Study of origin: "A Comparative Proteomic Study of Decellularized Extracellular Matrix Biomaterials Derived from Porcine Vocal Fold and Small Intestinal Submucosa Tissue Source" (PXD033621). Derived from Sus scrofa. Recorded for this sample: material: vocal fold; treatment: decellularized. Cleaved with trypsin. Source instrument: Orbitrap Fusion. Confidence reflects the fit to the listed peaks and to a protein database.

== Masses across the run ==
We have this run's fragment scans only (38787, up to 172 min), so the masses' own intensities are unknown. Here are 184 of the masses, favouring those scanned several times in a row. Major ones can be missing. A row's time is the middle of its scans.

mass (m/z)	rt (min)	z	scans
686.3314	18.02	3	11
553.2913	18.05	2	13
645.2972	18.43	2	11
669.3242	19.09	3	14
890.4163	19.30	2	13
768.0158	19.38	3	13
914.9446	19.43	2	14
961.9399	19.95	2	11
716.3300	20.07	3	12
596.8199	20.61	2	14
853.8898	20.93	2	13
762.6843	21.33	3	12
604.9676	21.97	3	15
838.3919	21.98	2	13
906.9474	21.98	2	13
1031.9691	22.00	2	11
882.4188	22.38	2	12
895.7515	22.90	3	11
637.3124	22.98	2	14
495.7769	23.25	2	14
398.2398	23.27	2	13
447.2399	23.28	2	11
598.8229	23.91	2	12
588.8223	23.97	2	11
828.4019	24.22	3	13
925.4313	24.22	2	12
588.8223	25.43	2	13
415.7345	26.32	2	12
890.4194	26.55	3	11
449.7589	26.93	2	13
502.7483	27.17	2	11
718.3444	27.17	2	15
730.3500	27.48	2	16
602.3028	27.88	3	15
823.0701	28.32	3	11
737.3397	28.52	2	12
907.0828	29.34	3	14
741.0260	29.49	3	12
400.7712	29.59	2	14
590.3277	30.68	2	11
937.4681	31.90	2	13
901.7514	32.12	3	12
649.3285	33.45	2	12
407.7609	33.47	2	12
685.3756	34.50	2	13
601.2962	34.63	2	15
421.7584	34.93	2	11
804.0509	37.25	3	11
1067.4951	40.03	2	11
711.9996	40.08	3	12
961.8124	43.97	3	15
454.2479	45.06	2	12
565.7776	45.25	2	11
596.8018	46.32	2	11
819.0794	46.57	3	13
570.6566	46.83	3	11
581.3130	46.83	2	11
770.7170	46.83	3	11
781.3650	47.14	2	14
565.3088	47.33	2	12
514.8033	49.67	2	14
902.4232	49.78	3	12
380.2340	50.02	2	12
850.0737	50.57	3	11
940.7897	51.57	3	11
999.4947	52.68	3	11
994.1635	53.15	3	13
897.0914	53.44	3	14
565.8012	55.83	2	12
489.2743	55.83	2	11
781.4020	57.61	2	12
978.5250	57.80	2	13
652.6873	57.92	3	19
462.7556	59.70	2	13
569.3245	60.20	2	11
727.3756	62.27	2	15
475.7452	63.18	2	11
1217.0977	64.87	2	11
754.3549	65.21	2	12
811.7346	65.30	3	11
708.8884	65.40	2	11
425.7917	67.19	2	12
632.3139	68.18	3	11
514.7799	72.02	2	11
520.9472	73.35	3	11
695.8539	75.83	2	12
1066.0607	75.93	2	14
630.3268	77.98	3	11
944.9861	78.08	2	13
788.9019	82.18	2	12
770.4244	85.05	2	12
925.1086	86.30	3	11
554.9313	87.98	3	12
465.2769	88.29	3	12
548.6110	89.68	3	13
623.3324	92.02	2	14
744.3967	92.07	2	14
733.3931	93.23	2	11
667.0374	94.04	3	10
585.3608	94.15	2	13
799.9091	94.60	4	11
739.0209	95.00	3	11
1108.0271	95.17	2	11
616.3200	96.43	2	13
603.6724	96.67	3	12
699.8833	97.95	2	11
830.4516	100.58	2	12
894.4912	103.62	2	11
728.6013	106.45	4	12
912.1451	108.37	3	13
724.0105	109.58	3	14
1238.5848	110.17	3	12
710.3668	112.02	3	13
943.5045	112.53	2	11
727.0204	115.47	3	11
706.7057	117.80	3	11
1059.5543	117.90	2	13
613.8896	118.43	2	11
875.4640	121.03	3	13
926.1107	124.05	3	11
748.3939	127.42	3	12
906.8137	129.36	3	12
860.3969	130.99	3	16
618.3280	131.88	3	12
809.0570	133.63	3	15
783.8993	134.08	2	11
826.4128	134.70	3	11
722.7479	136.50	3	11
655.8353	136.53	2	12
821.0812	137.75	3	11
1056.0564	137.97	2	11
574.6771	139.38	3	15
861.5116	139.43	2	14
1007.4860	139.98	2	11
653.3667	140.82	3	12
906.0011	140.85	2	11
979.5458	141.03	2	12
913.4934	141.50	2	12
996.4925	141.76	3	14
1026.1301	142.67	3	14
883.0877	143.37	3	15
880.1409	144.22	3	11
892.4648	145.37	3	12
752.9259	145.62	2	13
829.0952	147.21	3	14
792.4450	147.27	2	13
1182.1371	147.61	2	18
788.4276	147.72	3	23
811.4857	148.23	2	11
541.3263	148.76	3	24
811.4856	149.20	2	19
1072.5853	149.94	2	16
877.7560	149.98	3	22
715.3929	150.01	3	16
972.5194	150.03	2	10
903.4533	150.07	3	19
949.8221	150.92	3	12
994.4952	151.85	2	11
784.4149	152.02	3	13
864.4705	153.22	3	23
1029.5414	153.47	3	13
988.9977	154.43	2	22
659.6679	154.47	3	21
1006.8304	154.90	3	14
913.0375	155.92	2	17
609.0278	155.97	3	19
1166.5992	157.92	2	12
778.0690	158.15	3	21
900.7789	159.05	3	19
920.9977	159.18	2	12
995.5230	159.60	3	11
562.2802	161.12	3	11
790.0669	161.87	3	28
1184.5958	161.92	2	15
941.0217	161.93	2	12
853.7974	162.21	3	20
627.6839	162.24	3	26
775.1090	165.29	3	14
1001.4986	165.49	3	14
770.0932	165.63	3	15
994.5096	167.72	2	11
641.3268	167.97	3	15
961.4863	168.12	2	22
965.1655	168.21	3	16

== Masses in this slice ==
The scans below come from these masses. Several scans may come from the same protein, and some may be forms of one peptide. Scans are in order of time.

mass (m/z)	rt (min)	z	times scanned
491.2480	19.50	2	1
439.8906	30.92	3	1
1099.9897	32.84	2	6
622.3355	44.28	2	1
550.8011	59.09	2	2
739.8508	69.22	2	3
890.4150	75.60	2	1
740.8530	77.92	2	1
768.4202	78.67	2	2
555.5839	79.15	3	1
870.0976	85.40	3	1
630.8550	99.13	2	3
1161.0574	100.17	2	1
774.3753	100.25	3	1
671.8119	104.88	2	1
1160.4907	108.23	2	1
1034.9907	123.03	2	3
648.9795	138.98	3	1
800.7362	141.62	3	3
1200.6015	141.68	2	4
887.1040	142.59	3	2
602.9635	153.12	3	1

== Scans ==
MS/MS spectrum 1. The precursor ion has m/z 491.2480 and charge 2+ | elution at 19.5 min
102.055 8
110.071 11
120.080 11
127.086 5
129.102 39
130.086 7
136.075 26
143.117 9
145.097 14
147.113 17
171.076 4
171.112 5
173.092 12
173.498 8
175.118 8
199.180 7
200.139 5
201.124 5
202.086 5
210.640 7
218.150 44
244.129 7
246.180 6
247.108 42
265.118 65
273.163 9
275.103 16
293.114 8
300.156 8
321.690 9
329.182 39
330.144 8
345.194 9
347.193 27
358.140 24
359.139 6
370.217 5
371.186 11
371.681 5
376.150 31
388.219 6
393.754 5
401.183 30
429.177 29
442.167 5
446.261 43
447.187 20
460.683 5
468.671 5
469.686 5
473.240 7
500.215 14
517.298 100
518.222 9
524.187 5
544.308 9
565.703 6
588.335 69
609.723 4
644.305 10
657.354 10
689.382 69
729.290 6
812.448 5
Peptide call: EYTAAVEAK
Estimated probability: 99%
From: Prohibitin (PHB2, A0A5G2QT83)
Peak identities: 517.298 y5, 588.335 y6, 689.382 y7, 265.118 a2, 218.150 y2, 446.261 y4, 329.182 y3-H2O, 129.102 y1-H2O, 376.150 b3-H2O, 347.193 y3, 136.075 immonium Y, 447.187 b4-H2O, 147.113 y1, 275.103 b2-H2O, 145.097 int. TA-CO, 173.092 int. TA, 345.194 y7++, 143.117 int. AV-CO, 518.222 b5-H2O, 293.114 b2, 300.156 int. AVE, 102.055 a1, 130.086 y1-NH3, 244.129 int. TAA, 200.139 y2-H2O, 171.112 int. AV, 201.124 y2-NH3

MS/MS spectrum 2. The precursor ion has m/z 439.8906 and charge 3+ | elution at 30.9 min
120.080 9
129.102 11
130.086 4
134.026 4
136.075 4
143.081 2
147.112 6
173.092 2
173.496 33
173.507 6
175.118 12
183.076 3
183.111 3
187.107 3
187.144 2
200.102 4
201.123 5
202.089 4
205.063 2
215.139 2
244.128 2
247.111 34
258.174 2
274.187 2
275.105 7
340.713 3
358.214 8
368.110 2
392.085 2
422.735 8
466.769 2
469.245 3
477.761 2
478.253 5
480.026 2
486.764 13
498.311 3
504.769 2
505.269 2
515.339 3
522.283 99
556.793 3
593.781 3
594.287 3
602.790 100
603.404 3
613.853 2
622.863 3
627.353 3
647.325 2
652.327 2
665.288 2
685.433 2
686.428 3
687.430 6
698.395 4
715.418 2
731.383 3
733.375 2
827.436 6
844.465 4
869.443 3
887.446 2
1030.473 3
Peptide call: LC(cm)AQEAEALRR
Estimated probability: 99%
From: IF rod domain-containing protein (A0A8D1IC22)
Peak identities: 602.790 y10++, 522.283 y9++, 247.111 a2, 486.764 y8++, 175.118 y1, 422.735 y7++, 358.214 y6++, 275.105 b2, 827.436 y7-NH3, 478.253 y8-NH3++, 698.395 y6-NH3, 844.465 y7, 200.102 int. AQ, 594.287 y10-H2O++ 13C, 593.781 y10-H2O++, 515.339 y4, 627.353 y5-NH3, 498.311 y4-NH3, 258.174 y4++, 715.418 y6, 477.761 y8-H2O++

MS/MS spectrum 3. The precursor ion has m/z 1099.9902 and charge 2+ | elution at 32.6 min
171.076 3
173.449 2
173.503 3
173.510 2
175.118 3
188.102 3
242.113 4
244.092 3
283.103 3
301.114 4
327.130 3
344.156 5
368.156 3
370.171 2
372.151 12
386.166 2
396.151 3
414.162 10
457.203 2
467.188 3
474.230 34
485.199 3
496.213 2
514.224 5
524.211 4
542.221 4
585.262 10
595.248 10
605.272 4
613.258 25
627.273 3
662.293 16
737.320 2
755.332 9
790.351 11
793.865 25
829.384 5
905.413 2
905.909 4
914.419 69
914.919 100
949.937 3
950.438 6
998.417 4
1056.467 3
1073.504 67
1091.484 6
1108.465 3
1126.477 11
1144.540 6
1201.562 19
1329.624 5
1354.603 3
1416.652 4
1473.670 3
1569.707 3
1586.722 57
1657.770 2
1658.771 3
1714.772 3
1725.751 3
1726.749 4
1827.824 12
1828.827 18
Peptide call: no reliable match

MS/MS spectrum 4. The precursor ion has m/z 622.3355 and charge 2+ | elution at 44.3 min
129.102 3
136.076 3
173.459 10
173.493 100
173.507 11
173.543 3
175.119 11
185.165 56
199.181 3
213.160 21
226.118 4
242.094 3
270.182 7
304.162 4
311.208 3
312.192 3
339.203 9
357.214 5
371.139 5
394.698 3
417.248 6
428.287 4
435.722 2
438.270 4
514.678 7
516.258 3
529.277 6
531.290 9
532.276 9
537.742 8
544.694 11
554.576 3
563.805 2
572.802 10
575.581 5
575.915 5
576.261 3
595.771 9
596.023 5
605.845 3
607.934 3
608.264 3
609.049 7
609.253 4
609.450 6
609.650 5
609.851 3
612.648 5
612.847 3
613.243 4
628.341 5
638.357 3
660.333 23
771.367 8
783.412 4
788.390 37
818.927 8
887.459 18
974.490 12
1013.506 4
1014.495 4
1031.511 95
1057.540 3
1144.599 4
Peptide call: VLGSVQQDLER
Estimated probability: 99%
From: PBX homeobox interacting protein 1 (PBXIP1, A0A8D1LQX8)
Peak identities: 1031.511 y9, 185.165 a2, 788.390 y6, 660.333 y5, 213.160 b2, 887.459 y7, 974.490 y8, 175.119 y1, 572.802 y10++, 339.203 b4-H2O, 532.276 y4, 771.367 y6-NH3, 270.182 b3, 417.248 y3, 357.214 b4, 1014.495 y9-NH3, 438.270 b5-H2O, 1144.599 y10, 304.162 y2, 1013.506 y9-H2O, 516.258 y9++, 394.698 y6++, 435.722 y7-NH3++

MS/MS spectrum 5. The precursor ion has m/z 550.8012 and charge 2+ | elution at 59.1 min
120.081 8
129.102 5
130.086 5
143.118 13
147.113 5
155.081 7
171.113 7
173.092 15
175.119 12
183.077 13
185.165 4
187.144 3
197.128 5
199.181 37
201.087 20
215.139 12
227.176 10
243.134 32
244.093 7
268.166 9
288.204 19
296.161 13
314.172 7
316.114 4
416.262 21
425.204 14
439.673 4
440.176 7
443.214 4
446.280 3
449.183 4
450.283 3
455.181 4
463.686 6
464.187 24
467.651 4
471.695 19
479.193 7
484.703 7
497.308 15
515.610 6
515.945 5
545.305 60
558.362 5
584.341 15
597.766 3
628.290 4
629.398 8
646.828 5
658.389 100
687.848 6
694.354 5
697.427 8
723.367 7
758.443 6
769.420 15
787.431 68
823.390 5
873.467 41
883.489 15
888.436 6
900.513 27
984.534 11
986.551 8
Peptide call: EALELEQLR
Estimated probability: 99%
From: IF rod domain-containing protein (A0A8D1IC22)
Peak identities: 658.389 y5, 787.431 y6, 545.305 y4, 243.134 int. LE, 900.513 y7, 416.262 y3, 201.087 b2, 288.204 y2, 769.420 y6-H2O, 883.489 y7-NH3, 173.092 a2, 425.204 b4-H2O, 183.077 b2-H2O, 296.161 b3-H2O, 175.119 y1, 215.139 int. LE-CO, 314.172 b3, 443.214 b4

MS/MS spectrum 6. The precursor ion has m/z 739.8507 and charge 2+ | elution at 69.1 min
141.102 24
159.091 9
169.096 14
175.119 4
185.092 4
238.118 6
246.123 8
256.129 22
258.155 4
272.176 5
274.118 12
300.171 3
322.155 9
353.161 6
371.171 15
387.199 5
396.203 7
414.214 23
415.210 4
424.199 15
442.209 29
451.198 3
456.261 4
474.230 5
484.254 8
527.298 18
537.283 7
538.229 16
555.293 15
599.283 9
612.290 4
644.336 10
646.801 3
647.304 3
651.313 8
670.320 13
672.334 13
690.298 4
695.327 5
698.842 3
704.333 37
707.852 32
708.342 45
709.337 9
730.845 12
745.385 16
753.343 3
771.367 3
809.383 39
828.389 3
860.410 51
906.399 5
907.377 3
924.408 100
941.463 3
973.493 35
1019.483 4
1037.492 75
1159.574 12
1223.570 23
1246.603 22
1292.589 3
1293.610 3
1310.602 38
Peptide call: APSWIDTGLSEM(ox)R
Estimated probability: 99%
From: Alpha-crystallin B chain (CRYAB, Q7M2W6)
Peak identities: 924.408 y8, 1037.492 y9, 860.410 y8-CH4SO, 809.383 y7, 1310.602 y11, 704.333 y12++, 973.493 y9-CH4SO, 707.852 p-CH4SO++, 442.209 b4, 141.102 a2, 414.214 a4, 1223.570 y10, 256.129 b3, 1246.603 y11-CH4SO, 527.298 a5, 745.385 y7-CH4SO, 538.229 y4, 371.171 int. PSW, 424.199 b4-H2O, 555.293 b5, 169.096 b2, 670.320 b6, 672.334 y12-CH4SO++, 730.845 p-H2O++, 1159.574 y10-CH4SO, 274.118 int. SW, 644.336 y6-CH4SO, 322.155 y2, 599.283 int. PSWID, 159.091 immonium W, 246.123 int. SW-CO, 484.254 int. PSWI, 651.313 y5, 537.283 b5-H2O, 353.161 int. PSW-H2O, 238.118 b3-H2O, 695.327 y12-H2O++, 906.399 y8-H2O, 474.230 y4-CH4SO, 387.199 y3-CH4SO, 272.176 int. WI-CO, 612.290 y10++, 185.092 int. PS, 1019.483 y9-H2O, 175.119 y1, 258.155 y2-CH4SO, 647.304 y11-H2O++ 13C, 451.198 y3, 771.367 b7, 646.801 y11-H2O++, 907.377 y8-NH3, 1292.589 y11-H2O, 300.171 int. WI, 828.389 b8

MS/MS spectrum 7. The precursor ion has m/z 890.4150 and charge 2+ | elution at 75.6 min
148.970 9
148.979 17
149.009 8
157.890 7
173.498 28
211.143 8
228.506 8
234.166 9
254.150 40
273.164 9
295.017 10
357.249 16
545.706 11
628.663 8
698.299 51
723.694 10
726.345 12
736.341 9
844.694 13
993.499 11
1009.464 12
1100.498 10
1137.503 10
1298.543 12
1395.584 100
Peptide call: LSALPC(cm)GATEEDFVNR
Estimated probability: 90%
From: Small ribosomal subunit protein uS9m (MRPS9, I3LU08)
Peak identities: 1395.584 y12, 698.299 y12++, 254.150 b3-H2O, 1298.543 y11, 1009.464 y8, 1137.503 y10, 211.143 int. LP

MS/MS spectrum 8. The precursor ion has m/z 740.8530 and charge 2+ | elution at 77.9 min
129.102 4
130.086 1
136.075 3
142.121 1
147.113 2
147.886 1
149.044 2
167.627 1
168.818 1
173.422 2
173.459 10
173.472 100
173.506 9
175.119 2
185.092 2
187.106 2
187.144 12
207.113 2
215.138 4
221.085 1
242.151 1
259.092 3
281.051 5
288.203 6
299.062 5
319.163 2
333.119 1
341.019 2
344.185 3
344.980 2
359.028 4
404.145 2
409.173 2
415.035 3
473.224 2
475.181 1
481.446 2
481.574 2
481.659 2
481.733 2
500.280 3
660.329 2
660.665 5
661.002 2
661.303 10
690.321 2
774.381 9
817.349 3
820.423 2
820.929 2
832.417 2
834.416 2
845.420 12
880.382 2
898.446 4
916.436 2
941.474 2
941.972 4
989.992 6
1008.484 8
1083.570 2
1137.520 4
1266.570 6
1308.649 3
Peptide call: TIEEYAIC(cm)PDLR
Estimated probability: 99%
From: Phosphoglucomutase 5 (A0A8D1KPQ3)
Peak identities: 187.144 a2, 845.420 y7, 661.303 y5, 774.381 y6, 1008.484 y8, 288.203 y2, 1266.570 y10, 215.138 b2, 1137.520 y9, 500.280 y4, 136.075 immonium Y, 344.185 b3, 175.119 y1, 473.224 b4, 820.423 b7, 690.321 y11++
Probable second peptide in the scan: AAVPSGASTGIYEALELRDGDK (3+), giving 147.113 y1, 242.151 b3, 319.163 y3, 832.417 y7, 1308.649 y11

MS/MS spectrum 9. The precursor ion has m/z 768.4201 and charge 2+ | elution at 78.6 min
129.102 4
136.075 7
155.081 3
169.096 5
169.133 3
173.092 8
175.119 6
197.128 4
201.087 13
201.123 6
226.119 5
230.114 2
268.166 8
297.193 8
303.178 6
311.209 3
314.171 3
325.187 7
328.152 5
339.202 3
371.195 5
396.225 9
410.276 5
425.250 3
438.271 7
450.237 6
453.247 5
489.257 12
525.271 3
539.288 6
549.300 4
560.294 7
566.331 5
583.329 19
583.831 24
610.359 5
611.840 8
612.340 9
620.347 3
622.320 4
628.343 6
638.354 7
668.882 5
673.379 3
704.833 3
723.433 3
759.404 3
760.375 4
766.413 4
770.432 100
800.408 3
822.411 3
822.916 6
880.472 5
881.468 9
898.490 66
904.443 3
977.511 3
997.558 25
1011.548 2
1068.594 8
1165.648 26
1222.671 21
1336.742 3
Peptide call: AELGPAVQPLAWQR
Estimated probability: 99%
From: Complement factor D (CFD, P51779)
Peak identities: 770.432 y6, 898.490 y7, 1165.648 y10, 997.558 y8, 583.831 y10++ 13C, 1222.671 y11, 583.329 y10++, 201.087 b2, 489.257 y3, 881.468 y7-NH3, 396.225 int. PAVQ, 612.340 y11++ 13C, 1068.594 y9, 611.840 y11++, 268.166 int. LGP, 173.092 a2, 325.187 int. VQP, 638.354 b7, 560.294 y4, 438.271 int. VQPL, 175.119 y1, 539.288 b6, 450.237 b5-H2O, 303.178 y2, 371.195 b4, 610.359 a7, 226.119 int. QP, 169.096 int. PA, 766.413 b8, 339.202 int. QPL, 155.081 int. GP, 314.171 b3, 620.347 b7-H2O, 673.379 y5

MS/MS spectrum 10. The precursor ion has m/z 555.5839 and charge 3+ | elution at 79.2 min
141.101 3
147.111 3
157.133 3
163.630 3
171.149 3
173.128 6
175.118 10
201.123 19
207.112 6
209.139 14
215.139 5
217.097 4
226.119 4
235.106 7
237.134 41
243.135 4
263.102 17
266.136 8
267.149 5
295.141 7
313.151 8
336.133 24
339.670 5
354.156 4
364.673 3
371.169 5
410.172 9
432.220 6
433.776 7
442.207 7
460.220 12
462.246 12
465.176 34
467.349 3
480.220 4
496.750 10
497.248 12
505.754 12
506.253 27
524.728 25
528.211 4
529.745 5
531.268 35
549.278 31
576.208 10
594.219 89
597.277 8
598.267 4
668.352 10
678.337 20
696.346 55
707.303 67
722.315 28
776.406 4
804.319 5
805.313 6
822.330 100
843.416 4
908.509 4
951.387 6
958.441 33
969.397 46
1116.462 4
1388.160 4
Peptide call: HVPGASFFDIEEC(cm)R
Estimated probability: 99%
From: Sulfurtransferase (TST, A0A8D1UET6)
Peak identities: 822.330 y6, 594.219 y4, 707.303 y5, 696.346 b7, 969.397 y7, 237.134 b2, 531.268 b6-H2O, 465.176 y3, 958.441 b9, 549.278 b6, 336.133 y2, 678.337 b7-H2O, 263.102 int. FD, 209.139 a2, 462.246 b5, 460.220 int. PGASF, 576.208 y4-H2O, 175.118 y1, 668.352 a7, 410.172 int. FFD, 266.136 b6-H2O++, 313.151 int. PGAS, 235.106 int. SF, 207.112 int. SF-CO, 951.387 y7-H2O, 804.319 y6-H2O, 215.139 int. IE-CO, 339.670 b7-H2O++, 1116.462 y8, 226.119 int. PGA, 217.097 int. SF-H2O, 243.135 int. IE, 843.416 b8, 354.156 y5++

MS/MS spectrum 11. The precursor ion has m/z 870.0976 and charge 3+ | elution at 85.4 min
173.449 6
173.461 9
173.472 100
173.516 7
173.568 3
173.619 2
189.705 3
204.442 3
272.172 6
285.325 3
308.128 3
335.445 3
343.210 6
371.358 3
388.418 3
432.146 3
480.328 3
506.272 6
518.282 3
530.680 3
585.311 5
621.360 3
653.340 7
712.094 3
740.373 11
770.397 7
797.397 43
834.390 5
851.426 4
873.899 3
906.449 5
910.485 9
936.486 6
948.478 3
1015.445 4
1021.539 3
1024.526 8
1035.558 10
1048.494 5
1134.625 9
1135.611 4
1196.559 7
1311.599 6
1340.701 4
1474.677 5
Peptide call: LGISNNTHVVVYDGDNLGSFYAPR
Estimated probability: 99%
From: Sulfurtransferase (TST, A0A8D1UET6)
Peak identities: 797.397 y7, 740.373 y6, 1035.558 b10, 1134.625 b11, 910.485 y8, 1024.526 y9, 653.340 y5, 1196.559 y11, 1311.599 y12, 272.172 y2, 936.486 b9, 343.210 y3, 506.272 y4, 1474.677 y13, 906.449 b17++, 518.282 b10++

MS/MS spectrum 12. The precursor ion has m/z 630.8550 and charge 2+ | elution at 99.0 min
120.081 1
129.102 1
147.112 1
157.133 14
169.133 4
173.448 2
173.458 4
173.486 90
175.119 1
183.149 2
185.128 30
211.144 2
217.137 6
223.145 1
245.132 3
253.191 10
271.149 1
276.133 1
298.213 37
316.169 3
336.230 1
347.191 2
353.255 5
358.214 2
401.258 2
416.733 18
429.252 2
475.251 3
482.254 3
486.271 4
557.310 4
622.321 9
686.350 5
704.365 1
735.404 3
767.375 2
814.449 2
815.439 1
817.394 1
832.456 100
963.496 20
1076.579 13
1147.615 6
Peptide call: IALMPLFQAEK
Estimated probability: 99%
From: NADH dehydrogenase [ubiquinone] 1 alpha subcomplex subunit 13 (A0A4X1U4M8)
Peak identities: 832.456 y7, 298.213 b3, 185.128 b2, 963.496 y8, 416.733 y7++, 157.133 a2, 1076.579 y9, 622.321 y5, 217.137 int. LM-CO, 1147.615 y10, 686.350 int. PLFQAE, 557.310 int. PLFQA, 486.271 int. PLFQ, 482.254 y8++, 475.251 y4, 735.404 y6, 316.169 int. ALM, 245.132 int. LM, 429.252 b4, 401.258 a4, 347.191 y3, 211.144 int. PL, 183.149 int. PL-CO, 358.214 int. PLF, 814.449 y7-H2O, 120.081 immonium F, 276.133 int. FQ, 147.112 y1, 129.102 y1-H2O

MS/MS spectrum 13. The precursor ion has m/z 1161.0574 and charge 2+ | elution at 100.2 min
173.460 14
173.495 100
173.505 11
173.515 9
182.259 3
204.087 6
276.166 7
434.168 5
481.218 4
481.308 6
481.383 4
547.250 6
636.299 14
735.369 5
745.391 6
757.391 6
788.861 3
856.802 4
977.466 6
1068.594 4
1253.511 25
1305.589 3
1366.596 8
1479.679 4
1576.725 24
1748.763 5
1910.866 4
Peptide call: VVIGGFGDPLIC(cm)DNQVSTGDTR
Estimated probability: 90%
From: Agrin (A0A8D0T2Q1)
Peak identities: 1253.511 y11, 1576.725 y14, 636.299 y6, 1366.596 y12, 276.166 y2, 977.466 y9, 745.391 b8, 1748.763 y16, 735.369 y7, 1479.679 y13, 1068.594 b11, 788.861 y14++

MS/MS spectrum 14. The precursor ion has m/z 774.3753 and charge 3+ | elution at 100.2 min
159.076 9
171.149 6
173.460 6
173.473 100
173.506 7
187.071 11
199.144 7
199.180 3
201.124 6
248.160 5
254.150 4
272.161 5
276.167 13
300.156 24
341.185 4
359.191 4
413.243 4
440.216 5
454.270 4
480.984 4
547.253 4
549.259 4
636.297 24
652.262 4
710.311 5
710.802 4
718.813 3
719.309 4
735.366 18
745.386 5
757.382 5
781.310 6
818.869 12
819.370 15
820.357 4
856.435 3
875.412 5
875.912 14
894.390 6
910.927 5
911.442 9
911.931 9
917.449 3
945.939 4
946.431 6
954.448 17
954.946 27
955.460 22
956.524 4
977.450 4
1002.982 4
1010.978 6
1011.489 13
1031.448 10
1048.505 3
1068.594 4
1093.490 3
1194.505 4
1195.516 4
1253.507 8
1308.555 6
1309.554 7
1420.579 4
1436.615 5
The same neutral mass as scan 13, in a different charge state and at about the same time. Shared peaks include scan 13's b8, b11, y2, y6, y7, y9 and y11.
Peptide call: VVIGGFGDPLIC(cm)DNQVSTGDTR
Estimated probability: 90%
From: Agrin (A0A8D0T2Q1)
Peak identities: 636.297 y6, 735.366 y7, 276.167 y2, 1253.507 y11, 199.144 b2, 171.149 a2, 745.386 b8, 549.259 y5, 977.450 y9, 1068.594 b11
Probable second peptide in the scan: DALLSALSIQNYHLEC(cm)NETK (3+), giving 187.071 b2, 248.160 y2, 300.156 b3, 652.262 y5, 894.390 y7, 1031.448 y8, 1194.505 y9, 1308.555 y10, 1436.615 y11

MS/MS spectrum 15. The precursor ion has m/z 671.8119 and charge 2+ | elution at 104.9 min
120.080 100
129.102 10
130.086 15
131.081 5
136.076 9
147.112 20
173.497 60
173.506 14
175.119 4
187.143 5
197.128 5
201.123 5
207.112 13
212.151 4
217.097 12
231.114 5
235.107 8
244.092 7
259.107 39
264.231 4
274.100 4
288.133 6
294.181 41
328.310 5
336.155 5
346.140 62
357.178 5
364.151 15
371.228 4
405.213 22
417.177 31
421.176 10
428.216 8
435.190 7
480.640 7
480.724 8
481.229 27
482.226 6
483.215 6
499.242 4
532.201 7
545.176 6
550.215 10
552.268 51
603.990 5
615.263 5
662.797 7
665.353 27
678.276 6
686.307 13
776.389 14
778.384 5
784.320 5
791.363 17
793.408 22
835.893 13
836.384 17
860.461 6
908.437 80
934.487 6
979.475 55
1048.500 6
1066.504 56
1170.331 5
Peptide call: DFTADQIEEFK
Estimated probability: 99%
From: Myosin light chain 4 (MYL4, F1RRT2)
Peak identities: 120.080 immonium F, 908.437 y7, 346.140 b3-H2O, 979.475 y8, 552.268 y4, 294.181 y2, 417.177 b4-H2O, 665.353 y5, 793.408 y6, 405.213 y3-H2O, 147.112 y1, 791.363 b7, 364.151 b3, 130.086 y1-NH3, 776.389 y6-NH3, 129.102 y1-H2O, 550.215 b5, 428.216 int. ADQI, 235.107 a2, 532.201 b5-H2O, 435.190 b4, 244.092 int. DQ, 678.276 b6, 336.155 a3, 357.178 int. DQI

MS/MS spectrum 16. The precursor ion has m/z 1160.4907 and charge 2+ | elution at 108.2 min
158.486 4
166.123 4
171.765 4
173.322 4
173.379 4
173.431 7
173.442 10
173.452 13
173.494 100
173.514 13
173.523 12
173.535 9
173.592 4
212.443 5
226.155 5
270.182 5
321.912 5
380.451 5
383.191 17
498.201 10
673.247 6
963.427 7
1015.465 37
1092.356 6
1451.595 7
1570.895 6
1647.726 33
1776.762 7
Peptide call: EC(cm)PGVEPVC(cm)VDLGDWEATER
Estimated probability: 90%
From: L-xylulose reductase (A0A8D1S7P3)
Peak identities: 1015.465 y18++, 1647.726 y14, 383.191 int. PGVE, 1451.595 y12, 963.427 y8, 1776.762 y15, 673.247 b6

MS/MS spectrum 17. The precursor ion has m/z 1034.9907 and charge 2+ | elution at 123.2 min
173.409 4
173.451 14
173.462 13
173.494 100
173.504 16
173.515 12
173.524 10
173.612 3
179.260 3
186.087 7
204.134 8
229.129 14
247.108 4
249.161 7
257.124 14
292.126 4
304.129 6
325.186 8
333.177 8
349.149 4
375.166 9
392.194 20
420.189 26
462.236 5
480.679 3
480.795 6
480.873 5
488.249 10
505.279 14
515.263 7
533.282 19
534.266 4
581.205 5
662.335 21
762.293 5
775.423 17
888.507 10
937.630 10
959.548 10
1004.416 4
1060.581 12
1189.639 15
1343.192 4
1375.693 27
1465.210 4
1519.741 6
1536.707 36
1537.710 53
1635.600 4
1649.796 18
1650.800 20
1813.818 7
Peptide call: GAGAYIC(cm)GEETALIESIEGK
Estimated probability: 99%
From: NADH dehydrogenase [ubiquinone] flavoprotein 1, mitochondrial (NDUFV1, A0A8D1GLK1)
Peak identities: 1537.710 b15 13C, 1536.707 b15, 1375.693 y13, 420.189 b5, 662.335 y6, 392.194 a5, 1650.800 y15 13C, 533.282 b6, 1649.796 y15, 775.423 y7, 1189.639 y11, 505.279 a6, 229.129 a4, 257.124 b4, 1060.581 y10, 959.548 y9, 888.507 y8, 333.177 y3, 204.134 y2, 186.087 b3, 515.263 b6-H2O

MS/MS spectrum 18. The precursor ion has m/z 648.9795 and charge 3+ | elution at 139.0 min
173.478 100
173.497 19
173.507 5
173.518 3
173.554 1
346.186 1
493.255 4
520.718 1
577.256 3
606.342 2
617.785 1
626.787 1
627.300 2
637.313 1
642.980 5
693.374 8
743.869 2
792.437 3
Peptide call: ETDLLLDDSLVSLFGNR and a calcium ion in place of two protons (+37.947 Da), position not fixed by the fragments
Estimated probability: 40%
Could also be: none of these (prob. 60%)
From: Peroxiredoxin-5 (PRDX5, A0A8D0VPF4), if the peptide is right
Peak identities: 693.374 y6, 642.980 p-H2O+++, 493.255 y4, 792.437 y7, 606.342 y5, 743.869 y13++, 346.186 y3

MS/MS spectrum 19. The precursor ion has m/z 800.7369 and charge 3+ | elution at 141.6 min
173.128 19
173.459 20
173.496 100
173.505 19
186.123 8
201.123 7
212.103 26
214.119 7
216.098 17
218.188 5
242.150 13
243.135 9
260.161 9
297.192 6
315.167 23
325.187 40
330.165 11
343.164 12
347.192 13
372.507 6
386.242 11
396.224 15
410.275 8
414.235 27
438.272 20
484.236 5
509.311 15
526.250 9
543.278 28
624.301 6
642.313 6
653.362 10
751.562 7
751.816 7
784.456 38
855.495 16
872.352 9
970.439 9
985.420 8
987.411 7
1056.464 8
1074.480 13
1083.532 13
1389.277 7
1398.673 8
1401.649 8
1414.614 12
Peptide call: SLNVEPDGTGLTC(cm)SLAPNIISQL
Estimated probability: 90%
From: Peroxiredoxin-5 (PRDX5, A0A8D0VPF4)
Peak identities: 325.187 int. PNI, 784.456 y7, 543.278 b5, 414.235 b4, 315.167 b3, 438.272 int. PNII, 173.128 a2, 216.098 int. GTG, 855.495 y8, 396.224 b4-H2O, 1083.532 b11, 242.150 y2-H2O, 347.192 y3, 343.164 int. NVE, 1414.614 b14-H2O, 330.165 y3-NH3, 386.242 a4, 653.362 int. PNIISQ, 243.135 y2-NH3, 526.250 b5-NH3, 970.439 b10, 260.161 y2, 201.123 b2

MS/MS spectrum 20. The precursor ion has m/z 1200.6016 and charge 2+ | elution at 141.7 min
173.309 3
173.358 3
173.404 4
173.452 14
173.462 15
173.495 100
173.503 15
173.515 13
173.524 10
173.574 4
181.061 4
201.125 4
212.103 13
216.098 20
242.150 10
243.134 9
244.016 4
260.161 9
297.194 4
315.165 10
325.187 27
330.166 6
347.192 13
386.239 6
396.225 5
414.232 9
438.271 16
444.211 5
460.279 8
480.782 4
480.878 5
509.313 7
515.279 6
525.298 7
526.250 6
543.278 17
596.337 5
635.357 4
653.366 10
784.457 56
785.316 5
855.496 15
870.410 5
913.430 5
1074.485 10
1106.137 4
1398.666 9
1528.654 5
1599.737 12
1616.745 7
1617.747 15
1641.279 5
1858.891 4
The same neutral mass as scan 19, at another charge and at about the same time. Shared peaks include that scan's b2, b3, b4, b5, y2, y3, y7 and y8.
Peptide call: SLNVEPDGTGLTC(cm)SLAPNIISQL
Estimated probability: 90%
From: Peroxiredoxin-5 (PRDX5, A0A8D0VPF4)
Peak identities: 784.457 y7, 325.187 int. PNI, 216.098 int. GTG, 543.278 b5, 438.271 int. PNII, 855.496 y8, 347.192 y3, 1599.737 b16-NH3, 653.366 int. PNIISQ, 242.150 y2-H2O, 315.165 b3, 260.161 y2, 243.134 y2-NH3, 414.232 b4, 460.279 y4, 1616.745 b16, 330.166 y3-NH3, 386.239 a4, 526.250 b5-NH3, 515.279 a5, 396.225 b4-H2O, 913.430 b9, 201.125 b2

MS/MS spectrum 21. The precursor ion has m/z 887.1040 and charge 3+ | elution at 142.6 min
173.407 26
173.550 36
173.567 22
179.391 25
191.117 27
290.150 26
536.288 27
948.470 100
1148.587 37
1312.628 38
Peptide call: AFAFVTFADDQVAQSLC(cm)GEDLIIK
Estimated probability: 60%
Could also be: none of these (prob. 40%)
From: TAR DNA-binding protein 43 (A0A4X1W8J3), if the peptide is right
Peak identities: 948.470 y8, 1312.628 b12, 1148.587 y10, 191.117 a2, 536.288 b5, 290.150 b3

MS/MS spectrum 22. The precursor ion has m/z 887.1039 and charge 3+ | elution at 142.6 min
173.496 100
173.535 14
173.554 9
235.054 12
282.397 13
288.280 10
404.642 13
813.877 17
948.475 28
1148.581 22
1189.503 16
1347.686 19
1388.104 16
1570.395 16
Peptide call: AFAFVTFADDQVAQSLC(cm)GEDLIIK
Estimated probability: 60%
Could also be: none of these (prob. 40%)
From: TAR DNA-binding protein 43 (A0A4X1W8J3), if the peptide is right
Peak identities: 948.475 y8, 1148.581 y10, 1347.686 y12

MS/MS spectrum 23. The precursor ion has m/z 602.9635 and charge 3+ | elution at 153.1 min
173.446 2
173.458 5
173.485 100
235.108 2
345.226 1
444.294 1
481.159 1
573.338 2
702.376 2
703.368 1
Peptide call: DFVDALEDSLEEVAVR
Estimated probability: 90%
From: PBX homeobox interacting protein 1 (PBXIP1, A0A8D1LQX8)
Peak identities: 702.376 y6, 235.108 a2, 573.338 y5, 444.294 y4, 345.226 y3

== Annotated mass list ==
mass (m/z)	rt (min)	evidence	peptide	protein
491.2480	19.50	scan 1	EYTAAVEAK	PHB2
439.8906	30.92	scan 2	LC(cm)AQEAEALRR	IF rod domain-containing protein (A0A8D1IC22)
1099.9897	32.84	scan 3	no label	-
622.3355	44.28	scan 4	VLGSVQQDLER	PBXIP1
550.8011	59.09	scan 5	EALELEQLR	IF rod domain-containing protein (A0A8D1IC22)
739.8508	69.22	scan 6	APSWIDTGLSEM(ox)R	CRYAB
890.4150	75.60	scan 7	LSALPC(cm)GATEEDFVNR	MRPS9
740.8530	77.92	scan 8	TIEEYAIC(cm)PDLR	Phosphoglucomutase 5 (A0A8D1KPQ3)
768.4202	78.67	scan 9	AELGPAVQPLAWQR	CFD
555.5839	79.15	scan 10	HVPGASFFDIEEC(cm)R	TST
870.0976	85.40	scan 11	LGISNNTHVVVYDGDNLGSFYAPR	TST
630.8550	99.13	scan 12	IALMPLFQAEK	NADH dehydrogenase [ubiquinone] 1 alpha subcomplex subunit 13 (A0A4X1U4M8)
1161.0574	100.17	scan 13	VVIGGFGDPLIC(cm)DNQVSTGDTR	Agrin (A0A8D0T2Q1)
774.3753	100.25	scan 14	VVIGGFGDPLIC(cm)DNQVSTGDTR	Agrin (A0A8D0T2Q1)
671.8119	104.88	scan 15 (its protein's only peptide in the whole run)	DFTADQIEEFK	MYL4 (rests on one peptide)
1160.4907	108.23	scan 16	EC(cm)PGVEPVC(cm)VDLGDWEATER	L-xylulose reductase (A0A8D1S7P3)
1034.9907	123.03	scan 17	GAGAYIC(cm)GEETALIESIEGK	NDUFV1
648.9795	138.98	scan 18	ETDLLLDDSLVSLFGNR + a calcium ion in place of two protons (+37.947 Da) (site open) (only a guess)	PRDX5, if the peptide is right
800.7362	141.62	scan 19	SLNVEPDGTGLTC(cm)SLAPNIISQL	PRDX5
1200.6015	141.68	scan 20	SLNVEPDGTGLTC(cm)SLAPNIISQL	PRDX5
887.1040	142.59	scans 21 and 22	AFAFVTFADDQVAQSLC(cm)GEDLIIK (uncertain)	TAR DNA-binding protein 43 (A0A4X1W8J3), if the peptide is right
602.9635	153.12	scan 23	DFVDALEDSLEEVAVR	PBXIP1

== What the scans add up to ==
- Scans 2 and 5: 2 peptides of IF rod domain-containing protein (A0A8D1IC22). These scans cover residues 229-248 of its 1561 residues.
- Scans 4 and 23: 2 peptides of PBX homeobox interacting protein 1 (PBXIP1, A0A8D1LQX8). These scans cover residues 455-465 and 701-716 of its 770 residues.
- Scans 10 and 11: 2 peptides of Sulfurtransferase (TST, A0A8D1UET6). These scans cover residues 105-118 and 141-164 of its 350 residues.